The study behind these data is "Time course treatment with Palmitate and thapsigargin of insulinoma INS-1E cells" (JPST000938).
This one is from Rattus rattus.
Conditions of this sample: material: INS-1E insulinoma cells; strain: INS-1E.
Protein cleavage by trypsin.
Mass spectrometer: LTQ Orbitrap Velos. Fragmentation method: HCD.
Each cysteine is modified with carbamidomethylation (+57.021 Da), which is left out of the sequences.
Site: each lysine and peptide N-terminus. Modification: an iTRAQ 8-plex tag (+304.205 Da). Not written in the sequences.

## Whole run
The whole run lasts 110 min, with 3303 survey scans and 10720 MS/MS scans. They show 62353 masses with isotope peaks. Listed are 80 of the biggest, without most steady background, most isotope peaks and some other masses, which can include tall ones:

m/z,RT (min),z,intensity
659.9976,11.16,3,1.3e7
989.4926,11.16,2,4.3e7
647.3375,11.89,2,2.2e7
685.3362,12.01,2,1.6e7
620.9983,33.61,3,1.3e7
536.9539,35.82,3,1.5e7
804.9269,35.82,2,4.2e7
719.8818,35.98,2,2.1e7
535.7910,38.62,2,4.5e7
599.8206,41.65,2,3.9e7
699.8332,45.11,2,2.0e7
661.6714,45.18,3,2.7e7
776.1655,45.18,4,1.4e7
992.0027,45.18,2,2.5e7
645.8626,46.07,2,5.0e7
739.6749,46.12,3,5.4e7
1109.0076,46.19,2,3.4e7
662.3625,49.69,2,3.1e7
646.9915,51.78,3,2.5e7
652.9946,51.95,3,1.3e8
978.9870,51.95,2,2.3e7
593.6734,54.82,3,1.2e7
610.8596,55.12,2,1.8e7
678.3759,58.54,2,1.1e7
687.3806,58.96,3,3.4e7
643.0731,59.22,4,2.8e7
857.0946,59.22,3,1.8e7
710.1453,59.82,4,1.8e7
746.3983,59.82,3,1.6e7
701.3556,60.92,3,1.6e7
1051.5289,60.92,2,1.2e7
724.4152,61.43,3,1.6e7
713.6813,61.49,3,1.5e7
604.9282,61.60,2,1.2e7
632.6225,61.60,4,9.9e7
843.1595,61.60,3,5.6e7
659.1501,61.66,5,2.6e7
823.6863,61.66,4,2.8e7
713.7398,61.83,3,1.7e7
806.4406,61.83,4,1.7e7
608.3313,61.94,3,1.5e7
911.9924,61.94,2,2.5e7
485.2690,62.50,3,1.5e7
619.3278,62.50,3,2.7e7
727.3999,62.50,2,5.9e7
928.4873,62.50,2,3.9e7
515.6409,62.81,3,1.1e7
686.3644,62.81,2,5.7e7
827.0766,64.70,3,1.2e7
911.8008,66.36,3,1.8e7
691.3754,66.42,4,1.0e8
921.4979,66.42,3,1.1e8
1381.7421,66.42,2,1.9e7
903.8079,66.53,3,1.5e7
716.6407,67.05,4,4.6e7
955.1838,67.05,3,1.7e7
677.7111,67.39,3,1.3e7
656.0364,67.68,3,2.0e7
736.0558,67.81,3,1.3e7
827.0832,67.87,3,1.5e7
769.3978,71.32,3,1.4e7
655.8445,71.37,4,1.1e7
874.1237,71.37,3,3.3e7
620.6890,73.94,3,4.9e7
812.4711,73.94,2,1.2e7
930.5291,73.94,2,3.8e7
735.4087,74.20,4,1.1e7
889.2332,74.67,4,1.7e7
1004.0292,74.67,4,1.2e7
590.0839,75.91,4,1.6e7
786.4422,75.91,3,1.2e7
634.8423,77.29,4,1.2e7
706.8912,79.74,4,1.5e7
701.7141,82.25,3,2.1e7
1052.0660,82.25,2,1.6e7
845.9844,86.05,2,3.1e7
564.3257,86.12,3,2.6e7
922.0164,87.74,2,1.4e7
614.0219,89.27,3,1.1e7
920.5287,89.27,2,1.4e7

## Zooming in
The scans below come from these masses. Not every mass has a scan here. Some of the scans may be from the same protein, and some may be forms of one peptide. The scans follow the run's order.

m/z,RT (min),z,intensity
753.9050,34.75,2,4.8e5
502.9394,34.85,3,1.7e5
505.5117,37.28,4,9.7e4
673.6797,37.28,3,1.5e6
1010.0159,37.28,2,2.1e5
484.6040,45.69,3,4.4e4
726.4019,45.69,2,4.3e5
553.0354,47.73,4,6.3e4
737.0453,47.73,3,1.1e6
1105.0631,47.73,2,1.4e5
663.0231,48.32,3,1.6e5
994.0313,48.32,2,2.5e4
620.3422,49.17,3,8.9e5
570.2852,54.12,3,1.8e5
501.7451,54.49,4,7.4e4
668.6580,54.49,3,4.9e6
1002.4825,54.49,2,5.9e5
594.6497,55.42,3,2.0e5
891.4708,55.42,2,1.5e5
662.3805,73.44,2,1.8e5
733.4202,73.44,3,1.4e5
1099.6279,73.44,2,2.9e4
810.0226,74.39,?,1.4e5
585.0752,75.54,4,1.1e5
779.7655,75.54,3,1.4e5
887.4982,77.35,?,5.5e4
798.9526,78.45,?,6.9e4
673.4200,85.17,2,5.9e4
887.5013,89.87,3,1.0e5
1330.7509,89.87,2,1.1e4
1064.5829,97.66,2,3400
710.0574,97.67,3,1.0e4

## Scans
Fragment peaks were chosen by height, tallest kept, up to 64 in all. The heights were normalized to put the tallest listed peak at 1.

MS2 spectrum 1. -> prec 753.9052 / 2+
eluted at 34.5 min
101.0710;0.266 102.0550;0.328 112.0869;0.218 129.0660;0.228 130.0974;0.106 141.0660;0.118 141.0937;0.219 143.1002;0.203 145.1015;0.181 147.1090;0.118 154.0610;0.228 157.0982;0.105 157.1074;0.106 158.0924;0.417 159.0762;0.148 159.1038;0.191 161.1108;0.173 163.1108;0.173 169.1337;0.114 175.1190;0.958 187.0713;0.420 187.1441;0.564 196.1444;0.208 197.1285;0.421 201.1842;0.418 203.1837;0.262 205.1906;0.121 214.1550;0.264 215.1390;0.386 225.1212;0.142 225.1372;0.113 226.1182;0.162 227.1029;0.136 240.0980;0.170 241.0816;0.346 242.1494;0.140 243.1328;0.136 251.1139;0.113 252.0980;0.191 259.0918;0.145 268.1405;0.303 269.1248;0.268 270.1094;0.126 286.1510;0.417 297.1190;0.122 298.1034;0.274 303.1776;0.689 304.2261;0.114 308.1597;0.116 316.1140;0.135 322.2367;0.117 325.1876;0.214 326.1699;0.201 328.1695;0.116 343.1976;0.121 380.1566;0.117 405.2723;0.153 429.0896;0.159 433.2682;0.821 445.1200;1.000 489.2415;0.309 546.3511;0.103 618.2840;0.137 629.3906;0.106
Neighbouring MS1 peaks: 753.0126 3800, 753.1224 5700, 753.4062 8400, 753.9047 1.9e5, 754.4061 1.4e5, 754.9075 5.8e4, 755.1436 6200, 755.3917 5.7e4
Hits:
  QITIEEGEQR: 99%
Annotated peaks: 101.0710 -> imm. Q; 102.0550 -> imm. E; 112.0869 -> imm. R-NH3; 157.1074 -> y_1-H2O; 158.0924 -> y_1-NH3; 175.1190 -> y_1; 286.1510 -> y_2-NH3; 298.1034 -> int. EEG-H2O; 303.1776 -> y_2; 316.1140 -> int. EEG; 405.2723 -> a_1; 433.2682 -> b_1; 489.2415 -> y_4; 546.3511 -> b_2; 618.2840 -> y_5; 629.3906 -> b_3-H2O

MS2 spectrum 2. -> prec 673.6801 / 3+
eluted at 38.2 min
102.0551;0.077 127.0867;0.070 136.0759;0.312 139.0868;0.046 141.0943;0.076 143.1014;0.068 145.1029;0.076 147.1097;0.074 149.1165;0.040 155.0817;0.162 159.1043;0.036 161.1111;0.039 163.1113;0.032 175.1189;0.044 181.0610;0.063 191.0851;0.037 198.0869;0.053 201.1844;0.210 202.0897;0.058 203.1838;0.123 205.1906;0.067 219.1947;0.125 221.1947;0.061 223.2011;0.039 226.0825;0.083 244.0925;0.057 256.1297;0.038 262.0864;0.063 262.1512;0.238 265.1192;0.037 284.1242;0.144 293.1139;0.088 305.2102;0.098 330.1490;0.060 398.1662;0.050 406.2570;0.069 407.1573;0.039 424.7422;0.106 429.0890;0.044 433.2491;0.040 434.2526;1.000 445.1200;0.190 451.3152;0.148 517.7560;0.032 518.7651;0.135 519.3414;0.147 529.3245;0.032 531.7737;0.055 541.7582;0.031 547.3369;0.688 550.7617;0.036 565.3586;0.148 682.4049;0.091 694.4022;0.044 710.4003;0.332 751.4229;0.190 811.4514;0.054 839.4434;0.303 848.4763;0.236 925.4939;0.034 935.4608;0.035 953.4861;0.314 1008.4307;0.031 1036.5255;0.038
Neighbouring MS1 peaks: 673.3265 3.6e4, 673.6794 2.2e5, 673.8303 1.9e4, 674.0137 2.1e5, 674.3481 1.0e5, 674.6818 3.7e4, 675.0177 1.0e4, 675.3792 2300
Hits:
  EIYENM[Oxidation]APGENK: 99%
Annotated peaks: 102.0551 -> imm. E; 127.0867 -> int. PG-CO; 136.0759 -> imm. Y; 155.0817 -> int. PG; 226.0825 -> int. EN-H2O; 244.0925 -> int. EN; 262.0864 -> int. NM[Oxidation]; 265.1192 -> int. YE-CO; 284.1242 -> int. PGE; 293.1139 -> int. YE; 305.2102 -> intact tag; 398.1662 -> int. PGEN; 406.2570 -> a_1; 407.1573 -> int. YEN; 424.7422 -> y_5²⁺; 434.2526 -> b_1; 451.3152 -> y_1; 519.3414 -> a_2; 529.3245 -> b_2-H2O; 547.3369 -> b_2; 565.3586 -> y_2; 682.4049 -> a_3; 694.4022 -> y_3; 710.4003 -> b_3; 751.4229 -> y_4; 811.4514 -> a_4; 839.4434 -> b_4; 848.4763 -> y_5; 925.4939 -> a_5; 953.4861 -> b_5; 1036.5255 -> b_6-CH4SO

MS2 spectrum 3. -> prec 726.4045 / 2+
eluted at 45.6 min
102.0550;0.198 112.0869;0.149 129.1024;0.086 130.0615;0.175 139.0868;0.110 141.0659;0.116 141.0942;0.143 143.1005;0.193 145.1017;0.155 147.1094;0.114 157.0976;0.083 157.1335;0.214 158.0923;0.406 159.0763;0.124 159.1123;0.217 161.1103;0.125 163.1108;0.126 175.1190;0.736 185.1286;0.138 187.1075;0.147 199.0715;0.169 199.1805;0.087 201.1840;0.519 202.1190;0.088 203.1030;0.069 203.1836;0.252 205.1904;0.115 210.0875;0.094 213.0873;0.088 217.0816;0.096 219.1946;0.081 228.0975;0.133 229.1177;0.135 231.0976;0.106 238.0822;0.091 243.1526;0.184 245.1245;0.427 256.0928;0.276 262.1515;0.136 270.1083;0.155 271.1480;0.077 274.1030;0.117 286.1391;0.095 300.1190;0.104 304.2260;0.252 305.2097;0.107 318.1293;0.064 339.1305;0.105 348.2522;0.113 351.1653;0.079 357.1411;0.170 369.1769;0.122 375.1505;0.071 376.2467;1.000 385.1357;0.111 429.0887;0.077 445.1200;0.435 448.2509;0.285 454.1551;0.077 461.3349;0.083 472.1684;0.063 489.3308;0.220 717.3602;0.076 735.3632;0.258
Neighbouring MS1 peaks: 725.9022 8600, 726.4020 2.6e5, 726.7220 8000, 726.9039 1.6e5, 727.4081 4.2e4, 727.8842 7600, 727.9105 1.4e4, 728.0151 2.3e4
Hits:
  AIIDGTESVSR: 99%
Annotated peaks: 102.0550 -> imm. E; 112.0869 -> imm. R-NH3; 158.0923 -> y_1-NH3; 175.1190 -> y_1; 245.1245 -> y_2-NH3; 256.0928 -> int. DGT-H2O; 262.1515 -> y_2; 274.1030 -> int. DGT; 286.1391 -> int. IDG; 300.1190 -> int. TES-H2O; 305.2097 -> intact tag; 318.1293 -> int. TES; 348.2522 -> a_1; 375.1505 -> int. GTES; 376.2467 -> b_1; 448.2509 -> y_4; 461.3349 -> a_2; 489.3308 -> b_2; 717.3602 -> y_7-H2O; 735.3632 -> y_7

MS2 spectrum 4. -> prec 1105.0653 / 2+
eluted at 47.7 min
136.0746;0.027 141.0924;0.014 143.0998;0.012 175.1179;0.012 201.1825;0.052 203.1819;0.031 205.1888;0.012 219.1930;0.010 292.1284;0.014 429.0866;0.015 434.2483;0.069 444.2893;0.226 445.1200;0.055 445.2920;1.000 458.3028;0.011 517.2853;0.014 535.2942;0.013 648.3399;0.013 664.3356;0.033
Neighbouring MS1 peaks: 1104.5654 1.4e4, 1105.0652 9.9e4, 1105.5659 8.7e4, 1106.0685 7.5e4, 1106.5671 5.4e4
Hits:
  ETEYQALQETNM[Oxidation]K: 90%
Annotated peaks: 136.0746 -> imm. Y; 434.2483 -> b_1; 517.2853 -> b_2-H2O; 535.2942 -> b_2; 664.3356 -> b_3

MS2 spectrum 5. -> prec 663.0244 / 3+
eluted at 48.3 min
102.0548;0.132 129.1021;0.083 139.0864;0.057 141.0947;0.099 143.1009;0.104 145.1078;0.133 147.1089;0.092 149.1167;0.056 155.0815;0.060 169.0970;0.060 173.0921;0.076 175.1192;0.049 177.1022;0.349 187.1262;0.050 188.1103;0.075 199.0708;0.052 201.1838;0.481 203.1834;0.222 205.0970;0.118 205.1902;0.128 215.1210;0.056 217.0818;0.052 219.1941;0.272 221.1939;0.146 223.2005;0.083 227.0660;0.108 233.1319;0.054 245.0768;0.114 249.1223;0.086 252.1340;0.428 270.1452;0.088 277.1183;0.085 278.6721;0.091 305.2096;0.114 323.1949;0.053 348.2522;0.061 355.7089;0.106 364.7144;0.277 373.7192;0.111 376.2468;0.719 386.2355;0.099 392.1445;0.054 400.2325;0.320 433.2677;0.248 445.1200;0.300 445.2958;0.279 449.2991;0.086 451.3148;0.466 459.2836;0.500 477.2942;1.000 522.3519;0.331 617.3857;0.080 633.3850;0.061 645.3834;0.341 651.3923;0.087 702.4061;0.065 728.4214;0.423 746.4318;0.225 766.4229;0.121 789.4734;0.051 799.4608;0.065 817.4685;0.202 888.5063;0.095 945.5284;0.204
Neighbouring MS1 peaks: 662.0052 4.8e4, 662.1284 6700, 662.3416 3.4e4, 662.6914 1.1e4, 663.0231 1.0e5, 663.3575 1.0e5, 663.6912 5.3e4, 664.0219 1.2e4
Hits:
  ATPATAAGFEDEAK: 99%
Annotated peaks: 102.0548 -> imm. E; 155.0815 -> int. AT-H2O; 169.0970 -> int. PA; 173.0921 -> int. AT; 177.1022 -> int. GF-CO; 205.0970 -> int. GF; 217.0818 -> int. ED-CO; 227.0660 -> int. ED-H2O; 245.0768 -> int. ED; 249.1223 -> int. FE-CO; 252.1340 -> int. TPA-H2O; 270.1452 -> int. TPA; 277.1183 -> int. FE; 305.2096 -> intact tag; 348.2522 -> a_1; 376.2468 -> b_1; 392.1445 -> int. FED; 449.2991 -> a_2; 451.3148 -> y_1; 459.2836 -> b_2-H2O; 477.2942 -> b_2; 522.3519 -> y_2; 617.3857 -> a_4; 633.3850 -> y_3-H2O; 645.3834 -> b_4; 651.3923 -> y_3; 728.4214 -> b_5-H2O; 746.4318 -> b_5; 766.4229 -> y_4; 789.4734 -> a_6; 799.4608 -> b_6-H2O; 817.4685 -> b_6; 888.5063 -> b_7; 945.5284 -> b_8

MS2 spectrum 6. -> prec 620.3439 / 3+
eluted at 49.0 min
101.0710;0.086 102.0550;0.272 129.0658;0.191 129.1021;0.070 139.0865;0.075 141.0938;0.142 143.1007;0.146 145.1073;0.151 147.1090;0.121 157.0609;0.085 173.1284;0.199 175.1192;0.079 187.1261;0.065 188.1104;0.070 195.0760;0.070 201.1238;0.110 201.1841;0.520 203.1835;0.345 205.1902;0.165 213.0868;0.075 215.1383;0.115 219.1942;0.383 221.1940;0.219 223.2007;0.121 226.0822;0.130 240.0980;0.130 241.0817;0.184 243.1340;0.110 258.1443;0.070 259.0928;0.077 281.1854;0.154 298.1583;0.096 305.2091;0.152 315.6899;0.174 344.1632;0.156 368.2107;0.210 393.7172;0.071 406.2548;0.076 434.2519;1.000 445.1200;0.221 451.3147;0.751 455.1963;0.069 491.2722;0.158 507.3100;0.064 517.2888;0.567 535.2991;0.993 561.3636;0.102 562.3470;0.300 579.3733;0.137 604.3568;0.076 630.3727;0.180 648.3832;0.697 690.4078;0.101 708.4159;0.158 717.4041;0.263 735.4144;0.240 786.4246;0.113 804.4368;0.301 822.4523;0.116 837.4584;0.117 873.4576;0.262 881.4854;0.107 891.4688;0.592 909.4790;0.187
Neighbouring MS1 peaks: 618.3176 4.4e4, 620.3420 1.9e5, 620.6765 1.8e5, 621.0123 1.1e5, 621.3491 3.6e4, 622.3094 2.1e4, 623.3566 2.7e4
Hits:
  ETLSSSLEEQK: 99%
Annotated peaks: 101.0710 -> imm. Q; 102.0550 -> imm. E; 173.1284 -> int. LS-CO; 201.1238 -> int. LS; 215.1383 -> int. TL; 241.0817 -> int. EE-H2O; 243.1340 -> int. LE; 259.0928 -> int. EE; 305.2091 -> intact tag; 406.2548 -> a_1; 434.2519 -> b_1; 451.3147 -> y_1; 507.3100 -> a_2; 517.2888 -> b_2-H2O; 535.2991 -> b_2; 561.3636 -> y_2-H2O; 562.3470 -> y_2-NH3; 579.3733 -> y_2; 630.3727 -> b_3-H2O; 648.3832 -> b_3; 690.4078 -> y_3-H2O; 708.4159 -> y_3; 717.4041 -> b_4-H2O; 735.4144 -> b_4; 804.4368 -> b_5-H2O; 822.4523 -> b_5; 837.4584 -> y_4; 881.4854 -> a_6; 891.4688 -> b_6-H2O; 909.4790 -> b_6

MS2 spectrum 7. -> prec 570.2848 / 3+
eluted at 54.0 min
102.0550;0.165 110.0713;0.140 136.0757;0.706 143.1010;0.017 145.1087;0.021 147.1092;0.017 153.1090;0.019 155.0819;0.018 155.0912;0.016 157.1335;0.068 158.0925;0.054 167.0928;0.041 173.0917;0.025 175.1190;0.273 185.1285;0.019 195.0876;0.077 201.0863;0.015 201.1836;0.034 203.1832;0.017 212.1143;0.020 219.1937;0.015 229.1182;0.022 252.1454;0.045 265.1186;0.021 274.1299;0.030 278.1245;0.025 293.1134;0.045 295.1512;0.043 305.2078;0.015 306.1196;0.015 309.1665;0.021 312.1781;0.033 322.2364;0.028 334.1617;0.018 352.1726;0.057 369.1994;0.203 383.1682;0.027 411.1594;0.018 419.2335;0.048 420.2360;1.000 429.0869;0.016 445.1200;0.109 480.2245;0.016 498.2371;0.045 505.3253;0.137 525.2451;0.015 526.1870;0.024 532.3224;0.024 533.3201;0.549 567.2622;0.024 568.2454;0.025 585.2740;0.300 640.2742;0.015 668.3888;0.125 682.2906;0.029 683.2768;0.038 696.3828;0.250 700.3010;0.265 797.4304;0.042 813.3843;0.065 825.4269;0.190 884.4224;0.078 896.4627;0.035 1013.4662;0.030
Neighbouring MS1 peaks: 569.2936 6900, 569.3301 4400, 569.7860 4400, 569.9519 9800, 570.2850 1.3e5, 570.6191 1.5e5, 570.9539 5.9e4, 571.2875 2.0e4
Hits:
  DLYEAIDSEGHR: 99%
Annotated peaks: 102.0550 -> imm. E; 110.0713 -> imm. H; 136.0757 -> imm. Y; 157.1335 -> int. AI-CO; 158.0925 -> y_1-NH3; 167.0928 -> int. GH-CO; 173.0917 -> int. EA-CO; 175.1190 -> y_1; 185.1285 -> int. AI; 195.0876 -> int. GH; 201.0863 -> int. EA; 229.1182 -> int. ID; 265.1186 -> int. YE-CO; 293.1134 -> int. YE; 295.1512 -> y_2-NH3; 305.2078 -> intact tag; 312.1781 -> y_2; 352.1726 -> y_3-NH3; 369.1994 -> y_3; 411.1594 -> int. SEGH; 420.2360 -> b_1; 480.2245 -> y_4-H2O; 498.2371 -> y_4; 505.3253 -> a_2; 533.3201 -> b_2; 567.2622 -> y_5-H2O; 568.2454 -> y_5-NH3; 585.2740 -> y_5; 668.3888 -> a_3; 682.2906 -> y_6-H2O; 683.2768 -> y_6-NH3; 696.3828 -> b_3; 700.3010 -> y_6; 797.4304 -> a_4; 813.3843 -> y_7; 825.4269 -> b_4; 884.4224 -> y_8; 896.4627 -> b_5; 1013.4662 -> y_9

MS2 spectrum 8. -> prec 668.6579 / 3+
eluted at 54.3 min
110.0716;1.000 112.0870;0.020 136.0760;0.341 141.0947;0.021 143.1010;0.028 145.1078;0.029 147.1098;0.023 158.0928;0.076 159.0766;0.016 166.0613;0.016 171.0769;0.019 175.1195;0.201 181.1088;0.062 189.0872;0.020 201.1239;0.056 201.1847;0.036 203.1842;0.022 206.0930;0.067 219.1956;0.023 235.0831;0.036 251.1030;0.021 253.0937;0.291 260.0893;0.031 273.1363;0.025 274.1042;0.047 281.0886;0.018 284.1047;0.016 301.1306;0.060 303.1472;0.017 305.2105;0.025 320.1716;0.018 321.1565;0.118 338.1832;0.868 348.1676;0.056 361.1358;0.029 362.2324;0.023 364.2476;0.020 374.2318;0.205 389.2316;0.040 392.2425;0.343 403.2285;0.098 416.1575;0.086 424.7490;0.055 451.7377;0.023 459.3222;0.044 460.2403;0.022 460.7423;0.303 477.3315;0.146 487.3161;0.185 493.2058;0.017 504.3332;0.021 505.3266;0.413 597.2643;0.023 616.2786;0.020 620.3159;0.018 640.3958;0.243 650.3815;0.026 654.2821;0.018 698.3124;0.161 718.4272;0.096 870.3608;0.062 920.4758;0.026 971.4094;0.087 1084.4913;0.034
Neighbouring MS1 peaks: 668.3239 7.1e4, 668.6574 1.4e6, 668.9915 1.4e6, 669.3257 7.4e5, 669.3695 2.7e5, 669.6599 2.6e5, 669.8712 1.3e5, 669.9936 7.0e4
Hits:
  SLYHDITGDTSGDYR: 99%
Annotated peaks: 110.0716 -> imm. H; 112.0870 -> imm. R-NH3; 136.0760 -> imm. Y; 158.0928 -> y_1-NH3; 159.0766 -> int. TG; 171.0769 -> int. TS-H2O; 175.1195 -> y_1; 189.0872 -> int. TS; 253.0937 -> int. HD; 260.0893 -> int. SGD; 273.1363 -> int. YH-CO; 274.1042 -> int. TGD; 301.1306 -> int. YH; 305.2105 -> intact tag; 320.1716 -> y_2-H2O; 321.1565 -> y_2-NH3; 338.1832 -> y_2; 361.1358 -> int. GDTS; 364.2476 -> a_1; 392.2425 -> b_1; 403.2285 -> b_4²⁺; 416.1575 -> int. YHD; 451.7377 -> b_5-H2O²⁺; 460.7423 -> b_5²⁺; 477.3315 -> a_2; 487.3161 -> b_2-H2O; 493.2058 -> y_4-NH3; 505.3266 -> b_2; 597.2643 -> y_5; 640.3958 -> a_3; 650.3815 -> b_3-H2O; 698.3124 -> y_6; 870.3608 -> y_8; 920.4758 -> b_5; 971.4094 -> y_9; 1084.4913 -> y_10

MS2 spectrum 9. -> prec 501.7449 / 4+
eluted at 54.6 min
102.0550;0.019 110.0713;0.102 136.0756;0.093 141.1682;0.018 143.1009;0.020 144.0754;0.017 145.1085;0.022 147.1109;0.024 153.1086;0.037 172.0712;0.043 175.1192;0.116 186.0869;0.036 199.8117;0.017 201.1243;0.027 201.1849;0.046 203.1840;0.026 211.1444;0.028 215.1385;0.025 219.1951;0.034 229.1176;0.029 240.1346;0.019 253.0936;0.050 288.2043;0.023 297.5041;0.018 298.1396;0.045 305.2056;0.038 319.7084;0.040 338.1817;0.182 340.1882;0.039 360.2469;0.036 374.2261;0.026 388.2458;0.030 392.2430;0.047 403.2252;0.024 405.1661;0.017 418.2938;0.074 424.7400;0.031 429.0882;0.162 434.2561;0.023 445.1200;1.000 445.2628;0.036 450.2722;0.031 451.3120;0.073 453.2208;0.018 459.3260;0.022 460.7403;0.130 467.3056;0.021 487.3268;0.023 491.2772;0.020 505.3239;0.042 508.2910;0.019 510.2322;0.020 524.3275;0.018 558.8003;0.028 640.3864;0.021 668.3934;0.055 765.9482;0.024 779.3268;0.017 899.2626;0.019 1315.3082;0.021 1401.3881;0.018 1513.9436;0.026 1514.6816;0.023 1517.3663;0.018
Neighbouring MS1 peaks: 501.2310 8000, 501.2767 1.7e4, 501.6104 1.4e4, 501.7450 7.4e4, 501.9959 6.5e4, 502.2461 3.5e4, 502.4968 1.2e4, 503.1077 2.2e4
The same neutral mass as scan 8, at another charge and at about the same time. The peaks in common include scan 8's b_1, b_2, b_4²⁺, b_5²⁺, y_1 and y_2.
Hits:
  SLYHDITGDTSGDYR: 99%
Annotated peaks: 110.0713 -> imm. H; 136.0756 -> imm. Y; 175.1192 -> y_1; 338.1817 -> y_2; 392.2430 -> b_1; 403.2252 -> b_4²⁺; 460.7403 -> b_5²⁺; 487.3268 -> b_2-H2O; 505.3239 -> b_2; 510.2322 -> y_4; 558.8003 -> b_7-H2O²⁺; 640.3864 -> a_3; 668.3934 -> b_3

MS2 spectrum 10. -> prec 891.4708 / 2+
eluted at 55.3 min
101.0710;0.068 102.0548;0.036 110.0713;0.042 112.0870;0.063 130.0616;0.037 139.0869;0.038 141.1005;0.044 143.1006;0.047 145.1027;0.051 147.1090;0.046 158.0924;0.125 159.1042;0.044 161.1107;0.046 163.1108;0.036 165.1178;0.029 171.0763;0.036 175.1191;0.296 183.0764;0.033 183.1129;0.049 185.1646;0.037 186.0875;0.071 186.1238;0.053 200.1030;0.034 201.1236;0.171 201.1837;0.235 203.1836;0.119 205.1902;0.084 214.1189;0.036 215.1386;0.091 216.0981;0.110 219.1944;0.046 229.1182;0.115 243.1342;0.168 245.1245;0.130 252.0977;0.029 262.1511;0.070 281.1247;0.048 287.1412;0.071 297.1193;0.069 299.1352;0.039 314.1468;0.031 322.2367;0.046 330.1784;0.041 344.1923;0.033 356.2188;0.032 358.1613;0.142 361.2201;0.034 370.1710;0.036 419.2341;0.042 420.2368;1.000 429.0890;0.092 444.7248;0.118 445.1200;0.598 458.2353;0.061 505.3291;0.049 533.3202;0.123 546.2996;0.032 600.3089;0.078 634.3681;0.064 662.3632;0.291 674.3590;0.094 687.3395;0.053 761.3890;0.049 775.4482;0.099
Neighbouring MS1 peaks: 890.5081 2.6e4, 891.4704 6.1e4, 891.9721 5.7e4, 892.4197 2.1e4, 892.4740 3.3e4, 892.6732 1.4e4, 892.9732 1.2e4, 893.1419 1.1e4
Hits:
  DIELVM[Oxidation]SQANVSR: 99%
Annotated peaks: 101.0710 -> imm. Q; 102.0548 -> imm. E; 112.0870 -> imm. R-NH3; 158.0924 -> y_1-NH3; 175.1191 -> y_1; 186.0875 -> int. AN; 186.1238 -> int. NV-CO; 200.1030 -> int. QA; 214.1189 -> int. NV; 215.1386 -> int. IE-CO; 216.0981 -> int. SQ; 243.1342 -> int. IE; 245.1245 -> y_2-NH3; 262.1511 -> y_2; 314.1468 -> int. QAN; 344.1923 -> y_3-NH3; 356.2188 -> int. IEL; 361.2201 -> y_3; 420.2368 -> b_1; 458.2353 -> y_4-NH3; 505.3291 -> a_2; 533.3202 -> b_2; 546.2996 -> y_5; 634.3681 -> a_3; 662.3632 -> b_3; 674.3590 -> y_6; 761.3890 -> y_7; 775.4482 -> b_4

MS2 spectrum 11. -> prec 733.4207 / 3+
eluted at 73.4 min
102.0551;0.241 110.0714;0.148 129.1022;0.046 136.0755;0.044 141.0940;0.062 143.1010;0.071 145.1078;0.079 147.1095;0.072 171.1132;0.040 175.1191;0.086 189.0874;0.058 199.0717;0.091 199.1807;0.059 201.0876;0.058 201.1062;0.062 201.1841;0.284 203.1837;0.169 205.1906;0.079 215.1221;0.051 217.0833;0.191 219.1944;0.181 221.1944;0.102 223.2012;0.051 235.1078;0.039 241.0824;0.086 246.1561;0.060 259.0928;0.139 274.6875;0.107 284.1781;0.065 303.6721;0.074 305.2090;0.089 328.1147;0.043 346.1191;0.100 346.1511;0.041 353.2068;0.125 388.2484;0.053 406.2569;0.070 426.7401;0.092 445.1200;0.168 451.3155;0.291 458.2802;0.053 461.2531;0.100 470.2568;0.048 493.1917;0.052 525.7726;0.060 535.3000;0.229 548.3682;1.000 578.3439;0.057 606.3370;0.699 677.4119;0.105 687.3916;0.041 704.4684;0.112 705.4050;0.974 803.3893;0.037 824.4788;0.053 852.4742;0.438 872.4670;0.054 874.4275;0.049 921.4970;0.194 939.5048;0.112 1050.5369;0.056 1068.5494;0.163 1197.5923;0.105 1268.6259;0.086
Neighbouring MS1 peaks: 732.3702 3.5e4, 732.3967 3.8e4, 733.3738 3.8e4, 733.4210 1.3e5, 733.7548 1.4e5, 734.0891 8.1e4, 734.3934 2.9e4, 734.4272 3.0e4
Hits:
  TEAVFSEEALIGVPK: 99%
Annotated peaks: 102.0551 -> imm. E; 171.1132 -> int. AV; 189.0874 -> int. SE-CO; 199.0717 -> int. SE-H2O; 201.0876 -> int. EA; 217.0833 -> int. SE; 235.1078 -> int. FS; 241.0824 -> int. EE-H2O; 259.0928 -> int. EE; 274.6875 -> y_2²⁺; 305.2090 -> intact tag; 328.1147 -> int. SEE-H2O; 346.1191 -> int. SEE; 406.2569 -> b_1; 451.3155 -> y_1; 493.1917 -> int. FSEE; 535.3000 -> b_2; 548.3682 -> y_2; 578.3439 -> a_3; 606.3370 -> b_3; 677.4119 -> a_4; 687.3916 -> b_4-H2O; 705.4050 -> b_4; 824.4788 -> a_5; 852.4742 -> b_5; 921.4970 -> b_6-H2O; 939.5048 -> b_6; 1050.5369 -> b_7-H2O; 1068.5494 -> b_7; 1197.5923 -> b_8; 1268.6259 -> b_9

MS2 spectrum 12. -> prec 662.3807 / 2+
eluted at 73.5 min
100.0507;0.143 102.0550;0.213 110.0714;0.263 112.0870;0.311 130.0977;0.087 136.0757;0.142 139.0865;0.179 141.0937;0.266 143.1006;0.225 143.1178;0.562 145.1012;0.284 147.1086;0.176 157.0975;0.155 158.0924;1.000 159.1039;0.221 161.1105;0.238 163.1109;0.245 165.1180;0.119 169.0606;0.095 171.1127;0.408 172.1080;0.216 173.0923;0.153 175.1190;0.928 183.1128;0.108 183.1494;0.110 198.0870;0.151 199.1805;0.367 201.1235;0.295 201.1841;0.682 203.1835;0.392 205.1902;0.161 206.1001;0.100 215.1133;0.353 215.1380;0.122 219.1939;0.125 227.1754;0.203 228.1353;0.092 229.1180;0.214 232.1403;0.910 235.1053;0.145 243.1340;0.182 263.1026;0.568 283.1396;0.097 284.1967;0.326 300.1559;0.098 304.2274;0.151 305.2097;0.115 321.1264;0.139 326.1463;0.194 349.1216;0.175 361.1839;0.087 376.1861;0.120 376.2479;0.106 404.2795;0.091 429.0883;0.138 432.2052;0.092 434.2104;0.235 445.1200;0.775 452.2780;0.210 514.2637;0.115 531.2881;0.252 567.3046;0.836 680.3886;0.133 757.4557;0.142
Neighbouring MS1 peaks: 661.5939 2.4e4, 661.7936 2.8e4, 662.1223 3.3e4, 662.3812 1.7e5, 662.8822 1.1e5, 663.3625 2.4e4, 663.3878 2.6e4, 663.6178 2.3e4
Hits:
  FDLIGLEGR: 99%
Annotated peaks: 102.0550 -> imm. E; 112.0870 -> imm. R-NH3; 158.0924 -> y_1-NH3; 175.1190 -> y_1; 215.1133 -> y_2-NH3; 232.1403 -> y_2; 284.1967 -> int. LIG; 300.1559 -> int. GLE; 305.2097 -> intact tag; 361.1839 -> y_3; 452.2780 -> b_1; 514.2637 -> y_5-NH3; 531.2881 -> y_5; 567.3046 -> b_2; 680.3886 -> b_3; 757.4557 -> y_7

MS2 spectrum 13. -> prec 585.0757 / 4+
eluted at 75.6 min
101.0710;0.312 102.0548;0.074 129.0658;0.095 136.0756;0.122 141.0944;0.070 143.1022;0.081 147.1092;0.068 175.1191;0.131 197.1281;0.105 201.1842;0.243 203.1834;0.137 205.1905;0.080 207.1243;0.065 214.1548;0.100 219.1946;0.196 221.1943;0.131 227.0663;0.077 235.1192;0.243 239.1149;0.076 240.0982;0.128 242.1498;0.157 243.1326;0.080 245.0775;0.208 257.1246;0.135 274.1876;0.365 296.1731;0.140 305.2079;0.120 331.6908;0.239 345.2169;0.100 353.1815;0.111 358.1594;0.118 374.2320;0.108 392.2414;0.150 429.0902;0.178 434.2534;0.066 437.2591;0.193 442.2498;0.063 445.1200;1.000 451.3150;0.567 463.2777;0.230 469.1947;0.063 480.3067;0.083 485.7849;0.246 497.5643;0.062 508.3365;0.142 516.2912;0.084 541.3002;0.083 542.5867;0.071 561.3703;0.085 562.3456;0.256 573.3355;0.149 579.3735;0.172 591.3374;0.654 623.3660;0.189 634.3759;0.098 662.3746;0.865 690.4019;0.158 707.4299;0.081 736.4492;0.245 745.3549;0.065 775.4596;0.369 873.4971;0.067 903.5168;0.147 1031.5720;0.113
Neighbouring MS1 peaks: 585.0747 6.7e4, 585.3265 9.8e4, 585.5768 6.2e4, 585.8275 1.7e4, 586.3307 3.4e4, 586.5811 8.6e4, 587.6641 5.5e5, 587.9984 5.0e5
Hits:
  SAQALQQLEDELQQK: 99%
Annotated peaks: 101.0710 -> imm. Q; 102.0548 -> imm. E; 305.2079 -> intact tag; 358.1594 -> int. LED; 392.2414 -> b_1; 451.3150 -> y_1; 463.2777 -> b_2; 561.3703 -> y_2-H2O; 562.3456 -> y_2-NH3; 579.3735 -> y_2; 591.3374 -> b_3; 634.3759 -> a_4; 662.3746 -> b_4; 690.4019 -> y_3-NH3; 707.4299 -> y_3; 775.4596 -> b_5; 903.5168 -> b_6; 1031.5720 -> b_7

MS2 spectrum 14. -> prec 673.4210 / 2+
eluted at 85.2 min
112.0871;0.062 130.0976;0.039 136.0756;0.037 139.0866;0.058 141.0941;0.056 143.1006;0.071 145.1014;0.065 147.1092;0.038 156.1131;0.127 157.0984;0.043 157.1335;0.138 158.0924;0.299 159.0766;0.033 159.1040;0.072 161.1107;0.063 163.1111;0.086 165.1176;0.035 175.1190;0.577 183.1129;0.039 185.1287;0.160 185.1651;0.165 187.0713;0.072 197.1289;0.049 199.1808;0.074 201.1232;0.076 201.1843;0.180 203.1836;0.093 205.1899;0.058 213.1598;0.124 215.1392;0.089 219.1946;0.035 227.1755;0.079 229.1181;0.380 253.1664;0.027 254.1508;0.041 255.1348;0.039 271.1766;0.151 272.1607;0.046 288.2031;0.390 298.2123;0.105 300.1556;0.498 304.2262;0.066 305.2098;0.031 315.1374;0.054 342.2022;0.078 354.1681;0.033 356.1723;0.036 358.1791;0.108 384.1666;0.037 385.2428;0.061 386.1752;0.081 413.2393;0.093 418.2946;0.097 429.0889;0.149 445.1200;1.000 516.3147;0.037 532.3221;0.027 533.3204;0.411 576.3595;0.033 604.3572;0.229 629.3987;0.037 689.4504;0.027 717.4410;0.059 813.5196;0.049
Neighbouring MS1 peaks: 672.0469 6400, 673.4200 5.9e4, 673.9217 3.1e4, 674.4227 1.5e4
Hits:
  LDAILVELR: 99%
Annotated peaks: 112.0871 -> imm. R-NH3; 158.0924 -> y_1-NH3; 175.1190 -> y_1; 271.1766 -> y_2-NH3; 288.2031 -> y_2; 298.2123 -> int. AIL; 300.1556 -> int. DAI; 305.2098 -> intact tag; 342.2022 -> int. LVE; 413.2393 -> int. DAIL; 418.2946 -> b_1; 516.3147 -> y_4; 533.3204 -> b_2; 604.3572 -> b_3; 629.3987 -> y_5; 689.4504 -> a_4; 717.4410 -> b_4; 813.5196 -> y_7

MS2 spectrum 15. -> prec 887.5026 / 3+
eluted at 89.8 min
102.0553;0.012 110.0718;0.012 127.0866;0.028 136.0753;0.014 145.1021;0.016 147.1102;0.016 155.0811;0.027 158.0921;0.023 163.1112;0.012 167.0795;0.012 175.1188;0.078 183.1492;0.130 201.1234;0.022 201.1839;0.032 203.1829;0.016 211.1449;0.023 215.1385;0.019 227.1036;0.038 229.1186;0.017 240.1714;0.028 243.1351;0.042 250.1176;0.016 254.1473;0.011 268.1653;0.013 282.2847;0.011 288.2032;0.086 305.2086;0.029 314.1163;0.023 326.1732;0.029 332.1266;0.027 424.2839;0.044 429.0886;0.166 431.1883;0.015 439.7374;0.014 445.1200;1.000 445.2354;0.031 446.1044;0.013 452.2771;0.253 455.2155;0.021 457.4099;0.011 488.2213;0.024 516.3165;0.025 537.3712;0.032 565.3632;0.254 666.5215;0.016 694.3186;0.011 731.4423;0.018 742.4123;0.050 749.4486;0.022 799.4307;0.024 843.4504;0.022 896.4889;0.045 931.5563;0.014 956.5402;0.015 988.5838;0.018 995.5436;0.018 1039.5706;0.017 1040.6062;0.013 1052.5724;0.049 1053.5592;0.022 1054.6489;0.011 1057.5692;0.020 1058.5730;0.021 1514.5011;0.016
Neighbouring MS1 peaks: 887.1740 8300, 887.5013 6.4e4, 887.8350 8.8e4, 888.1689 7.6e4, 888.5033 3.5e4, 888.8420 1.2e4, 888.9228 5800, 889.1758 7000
Hits:
  FIPSM[Oxidation]VGPILEVTLTPEVELR: 99%
Annotated peaks: 102.0553 -> imm. E; 158.0921 -> y_1-NH3; 175.1188 -> y_1; 254.1473 -> int. VGP; 268.1653 -> int. GPI; 288.2032 -> y_2; 305.2086 -> intact tag; 314.1163 -> int. PSM[Oxidation]-H2O; 326.1732 -> int. PEV; 332.1266 -> int. PSM[Oxidation]; 424.2839 -> a_1; 431.1883 -> int. PSM[Oxidation]V; 452.2771 -> b_1; 455.2155 -> int. PEVE; 488.2213 -> int. PSM[Oxidation]VG; 516.3165 -> y_4; 537.3712 -> a_2; 565.3632 -> b_2; 731.4423 -> b_4-H2O; 742.4123 -> y_6; 749.4486 -> b_4; 843.4504 -> y_7; 896.4889 -> b_5; 931.5563 -> b_6-CH4SO; 956.5402 -> y_8; 988.5838 -> b_7-CH4SO; 995.5436 -> b_6; 1039.5706 -> y_9-H2O; 1052.5724 -> b_7; 1053.5592 -> b_7 isotope; 1057.5692 -> y_9; 1058.5730 -> y_9 isotope

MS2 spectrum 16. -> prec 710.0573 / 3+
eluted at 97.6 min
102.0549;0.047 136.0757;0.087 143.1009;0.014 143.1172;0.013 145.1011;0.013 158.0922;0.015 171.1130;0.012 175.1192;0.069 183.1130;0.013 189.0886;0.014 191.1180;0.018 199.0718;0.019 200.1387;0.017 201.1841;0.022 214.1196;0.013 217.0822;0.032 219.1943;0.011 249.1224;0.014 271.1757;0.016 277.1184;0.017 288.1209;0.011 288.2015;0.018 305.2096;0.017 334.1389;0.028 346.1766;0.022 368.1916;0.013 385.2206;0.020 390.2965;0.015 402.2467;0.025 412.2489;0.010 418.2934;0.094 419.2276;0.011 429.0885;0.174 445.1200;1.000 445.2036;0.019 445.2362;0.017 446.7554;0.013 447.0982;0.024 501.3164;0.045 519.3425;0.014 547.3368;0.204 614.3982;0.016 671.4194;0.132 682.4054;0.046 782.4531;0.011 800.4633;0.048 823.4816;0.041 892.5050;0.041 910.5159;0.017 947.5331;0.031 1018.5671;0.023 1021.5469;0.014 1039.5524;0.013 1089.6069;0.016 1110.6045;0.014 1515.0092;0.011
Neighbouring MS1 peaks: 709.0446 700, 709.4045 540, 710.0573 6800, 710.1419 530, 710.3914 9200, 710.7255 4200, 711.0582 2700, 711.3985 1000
Hits:
  LEYISEAAFEGLVNLR: 99%
Annotated peaks: 102.0549 -> imm. E; 136.0757 -> imm. Y; 158.0922 -> y_1-NH3; 175.1192 -> y_1; 271.1757 -> y_2-NH3; 288.1209 -> int. SEA; 288.2015 -> y_2; 305.2096 -> intact tag; 334.1389 -> int. FEG; 385.2206 -> y_3-NH3; 390.2965 -> a_1; 402.2467 -> y_3; 418.2934 -> b_1; 501.3164 -> y_4; 519.3425 -> a_2; 547.3368 -> b_2; 614.3982 -> y_5; 671.4194 -> y_6; 682.4054 -> a_3; 782.4531 -> y_7-H2O; 800.4633 -> y_7; 823.4816 -> b_4; 892.5050 -> b_5-H2O; 910.5159 -> b_5; 947.5331 -> y_8; 1018.5671 -> y_9; 1021.5469 -> b_6-H2O; 1039.5524 -> b_6; 1089.6069 -> y_10; 1110.6045 -> b_7

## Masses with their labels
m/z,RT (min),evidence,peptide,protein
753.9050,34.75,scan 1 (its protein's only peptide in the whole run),QITIEEGEQR,Rab6b (rests on one peptide)
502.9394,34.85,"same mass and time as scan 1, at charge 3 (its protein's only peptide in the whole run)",QITIEEGEQR,Rab6b (rests on one peptide)
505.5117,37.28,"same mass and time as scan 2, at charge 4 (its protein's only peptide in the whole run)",EIYENM[Oxidation]APGENK,Psmd2 (rests on one peptide)
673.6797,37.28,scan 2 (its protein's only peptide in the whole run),EIYENM[Oxidation]APGENK,Psmd2 (rests on one peptide)
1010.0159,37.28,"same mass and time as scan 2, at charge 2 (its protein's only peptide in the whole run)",EIYENM[Oxidation]APGENK,Psmd2 (rests on one peptide)
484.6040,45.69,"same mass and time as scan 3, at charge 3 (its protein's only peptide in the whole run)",AIIDGTESVSR,Ptprz1 (rests on one peptide)
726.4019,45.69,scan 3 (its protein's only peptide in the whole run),AIIDGTESVSR,Ptprz1 (rests on one peptide)
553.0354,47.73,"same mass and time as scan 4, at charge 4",ETEYQALQETNM[Oxidation]K,Trip11
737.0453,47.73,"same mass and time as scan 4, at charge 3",ETEYQALQETNM[Oxidation]K,Trip11
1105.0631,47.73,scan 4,ETEYQALQETNM[Oxidation]K,Trip11
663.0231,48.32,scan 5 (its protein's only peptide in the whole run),ATPATAAGFEDEAK,Srebf2 (rests on one peptide)
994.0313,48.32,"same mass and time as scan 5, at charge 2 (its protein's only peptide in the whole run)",ATPATAAGFEDEAK,Srebf2 (rests on one peptide)
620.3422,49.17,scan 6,ETLSSSLEEQK,Trip11
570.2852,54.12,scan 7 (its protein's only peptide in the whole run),DLYEAIDSEGHR,Smim8 (rests on one peptide)
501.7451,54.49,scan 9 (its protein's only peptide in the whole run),SLYHDITGDTSGDYR,Anxa11 (rests on one peptide)
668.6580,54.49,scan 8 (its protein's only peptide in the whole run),SLYHDITGDTSGDYR,Anxa11 (rests on one peptide)
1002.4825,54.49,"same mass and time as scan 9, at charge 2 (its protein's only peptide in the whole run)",SLYHDITGDTSGDYR,Anxa11 (rests on one peptide)
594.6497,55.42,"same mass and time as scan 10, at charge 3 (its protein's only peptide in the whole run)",DIELVM[Oxidation]SQANVSR,Naca (rests on one peptide)
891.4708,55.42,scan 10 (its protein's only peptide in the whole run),DIELVM[Oxidation]SQANVSR,Naca (rests on one peptide)
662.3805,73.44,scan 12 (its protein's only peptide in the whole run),FDLIGLEGR,Srcap (rests on one peptide)
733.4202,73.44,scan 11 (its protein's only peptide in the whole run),TEAVFSEEALIGVPK,Mecr (rests on one peptide)
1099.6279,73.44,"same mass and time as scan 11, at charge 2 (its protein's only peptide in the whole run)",TEAVFSEEALIGVPK,Mecr (rests on one peptide)
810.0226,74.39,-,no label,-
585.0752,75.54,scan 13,SAQALQQLEDELQQK,Golgb1
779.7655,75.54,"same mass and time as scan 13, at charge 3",SAQALQQLEDELQQK,Golgb1
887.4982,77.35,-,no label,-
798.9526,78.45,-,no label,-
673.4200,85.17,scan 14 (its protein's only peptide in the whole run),LDAILVELR,B3galt6 (rests on one peptide)
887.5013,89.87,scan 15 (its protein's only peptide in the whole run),FIPSM[Oxidation]VGPILEVTLTPEVELR,Dock5 (rests on one peptide)
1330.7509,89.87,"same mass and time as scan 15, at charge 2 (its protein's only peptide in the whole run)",FIPSM[Oxidation]VGPILEVTLTPEVELR,Dock5 (rests on one peptide)
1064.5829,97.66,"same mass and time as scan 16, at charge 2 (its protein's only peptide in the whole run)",LEYISEAAFEGLVNLR,Lrrc4b (rests on one peptide)
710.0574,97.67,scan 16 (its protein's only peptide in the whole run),LEYISEAAFEGLVNLR,Lrrc4b (rests on one peptide)

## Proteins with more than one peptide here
- Scans 4 and 6: 2 peptides of Thyroid hormone receptor interactor 11 (Trip11, A0A8I5ZKA2, Rattus norvegicus). These scans cover residues 754-764 and 1436-1448 of its 1914 residues.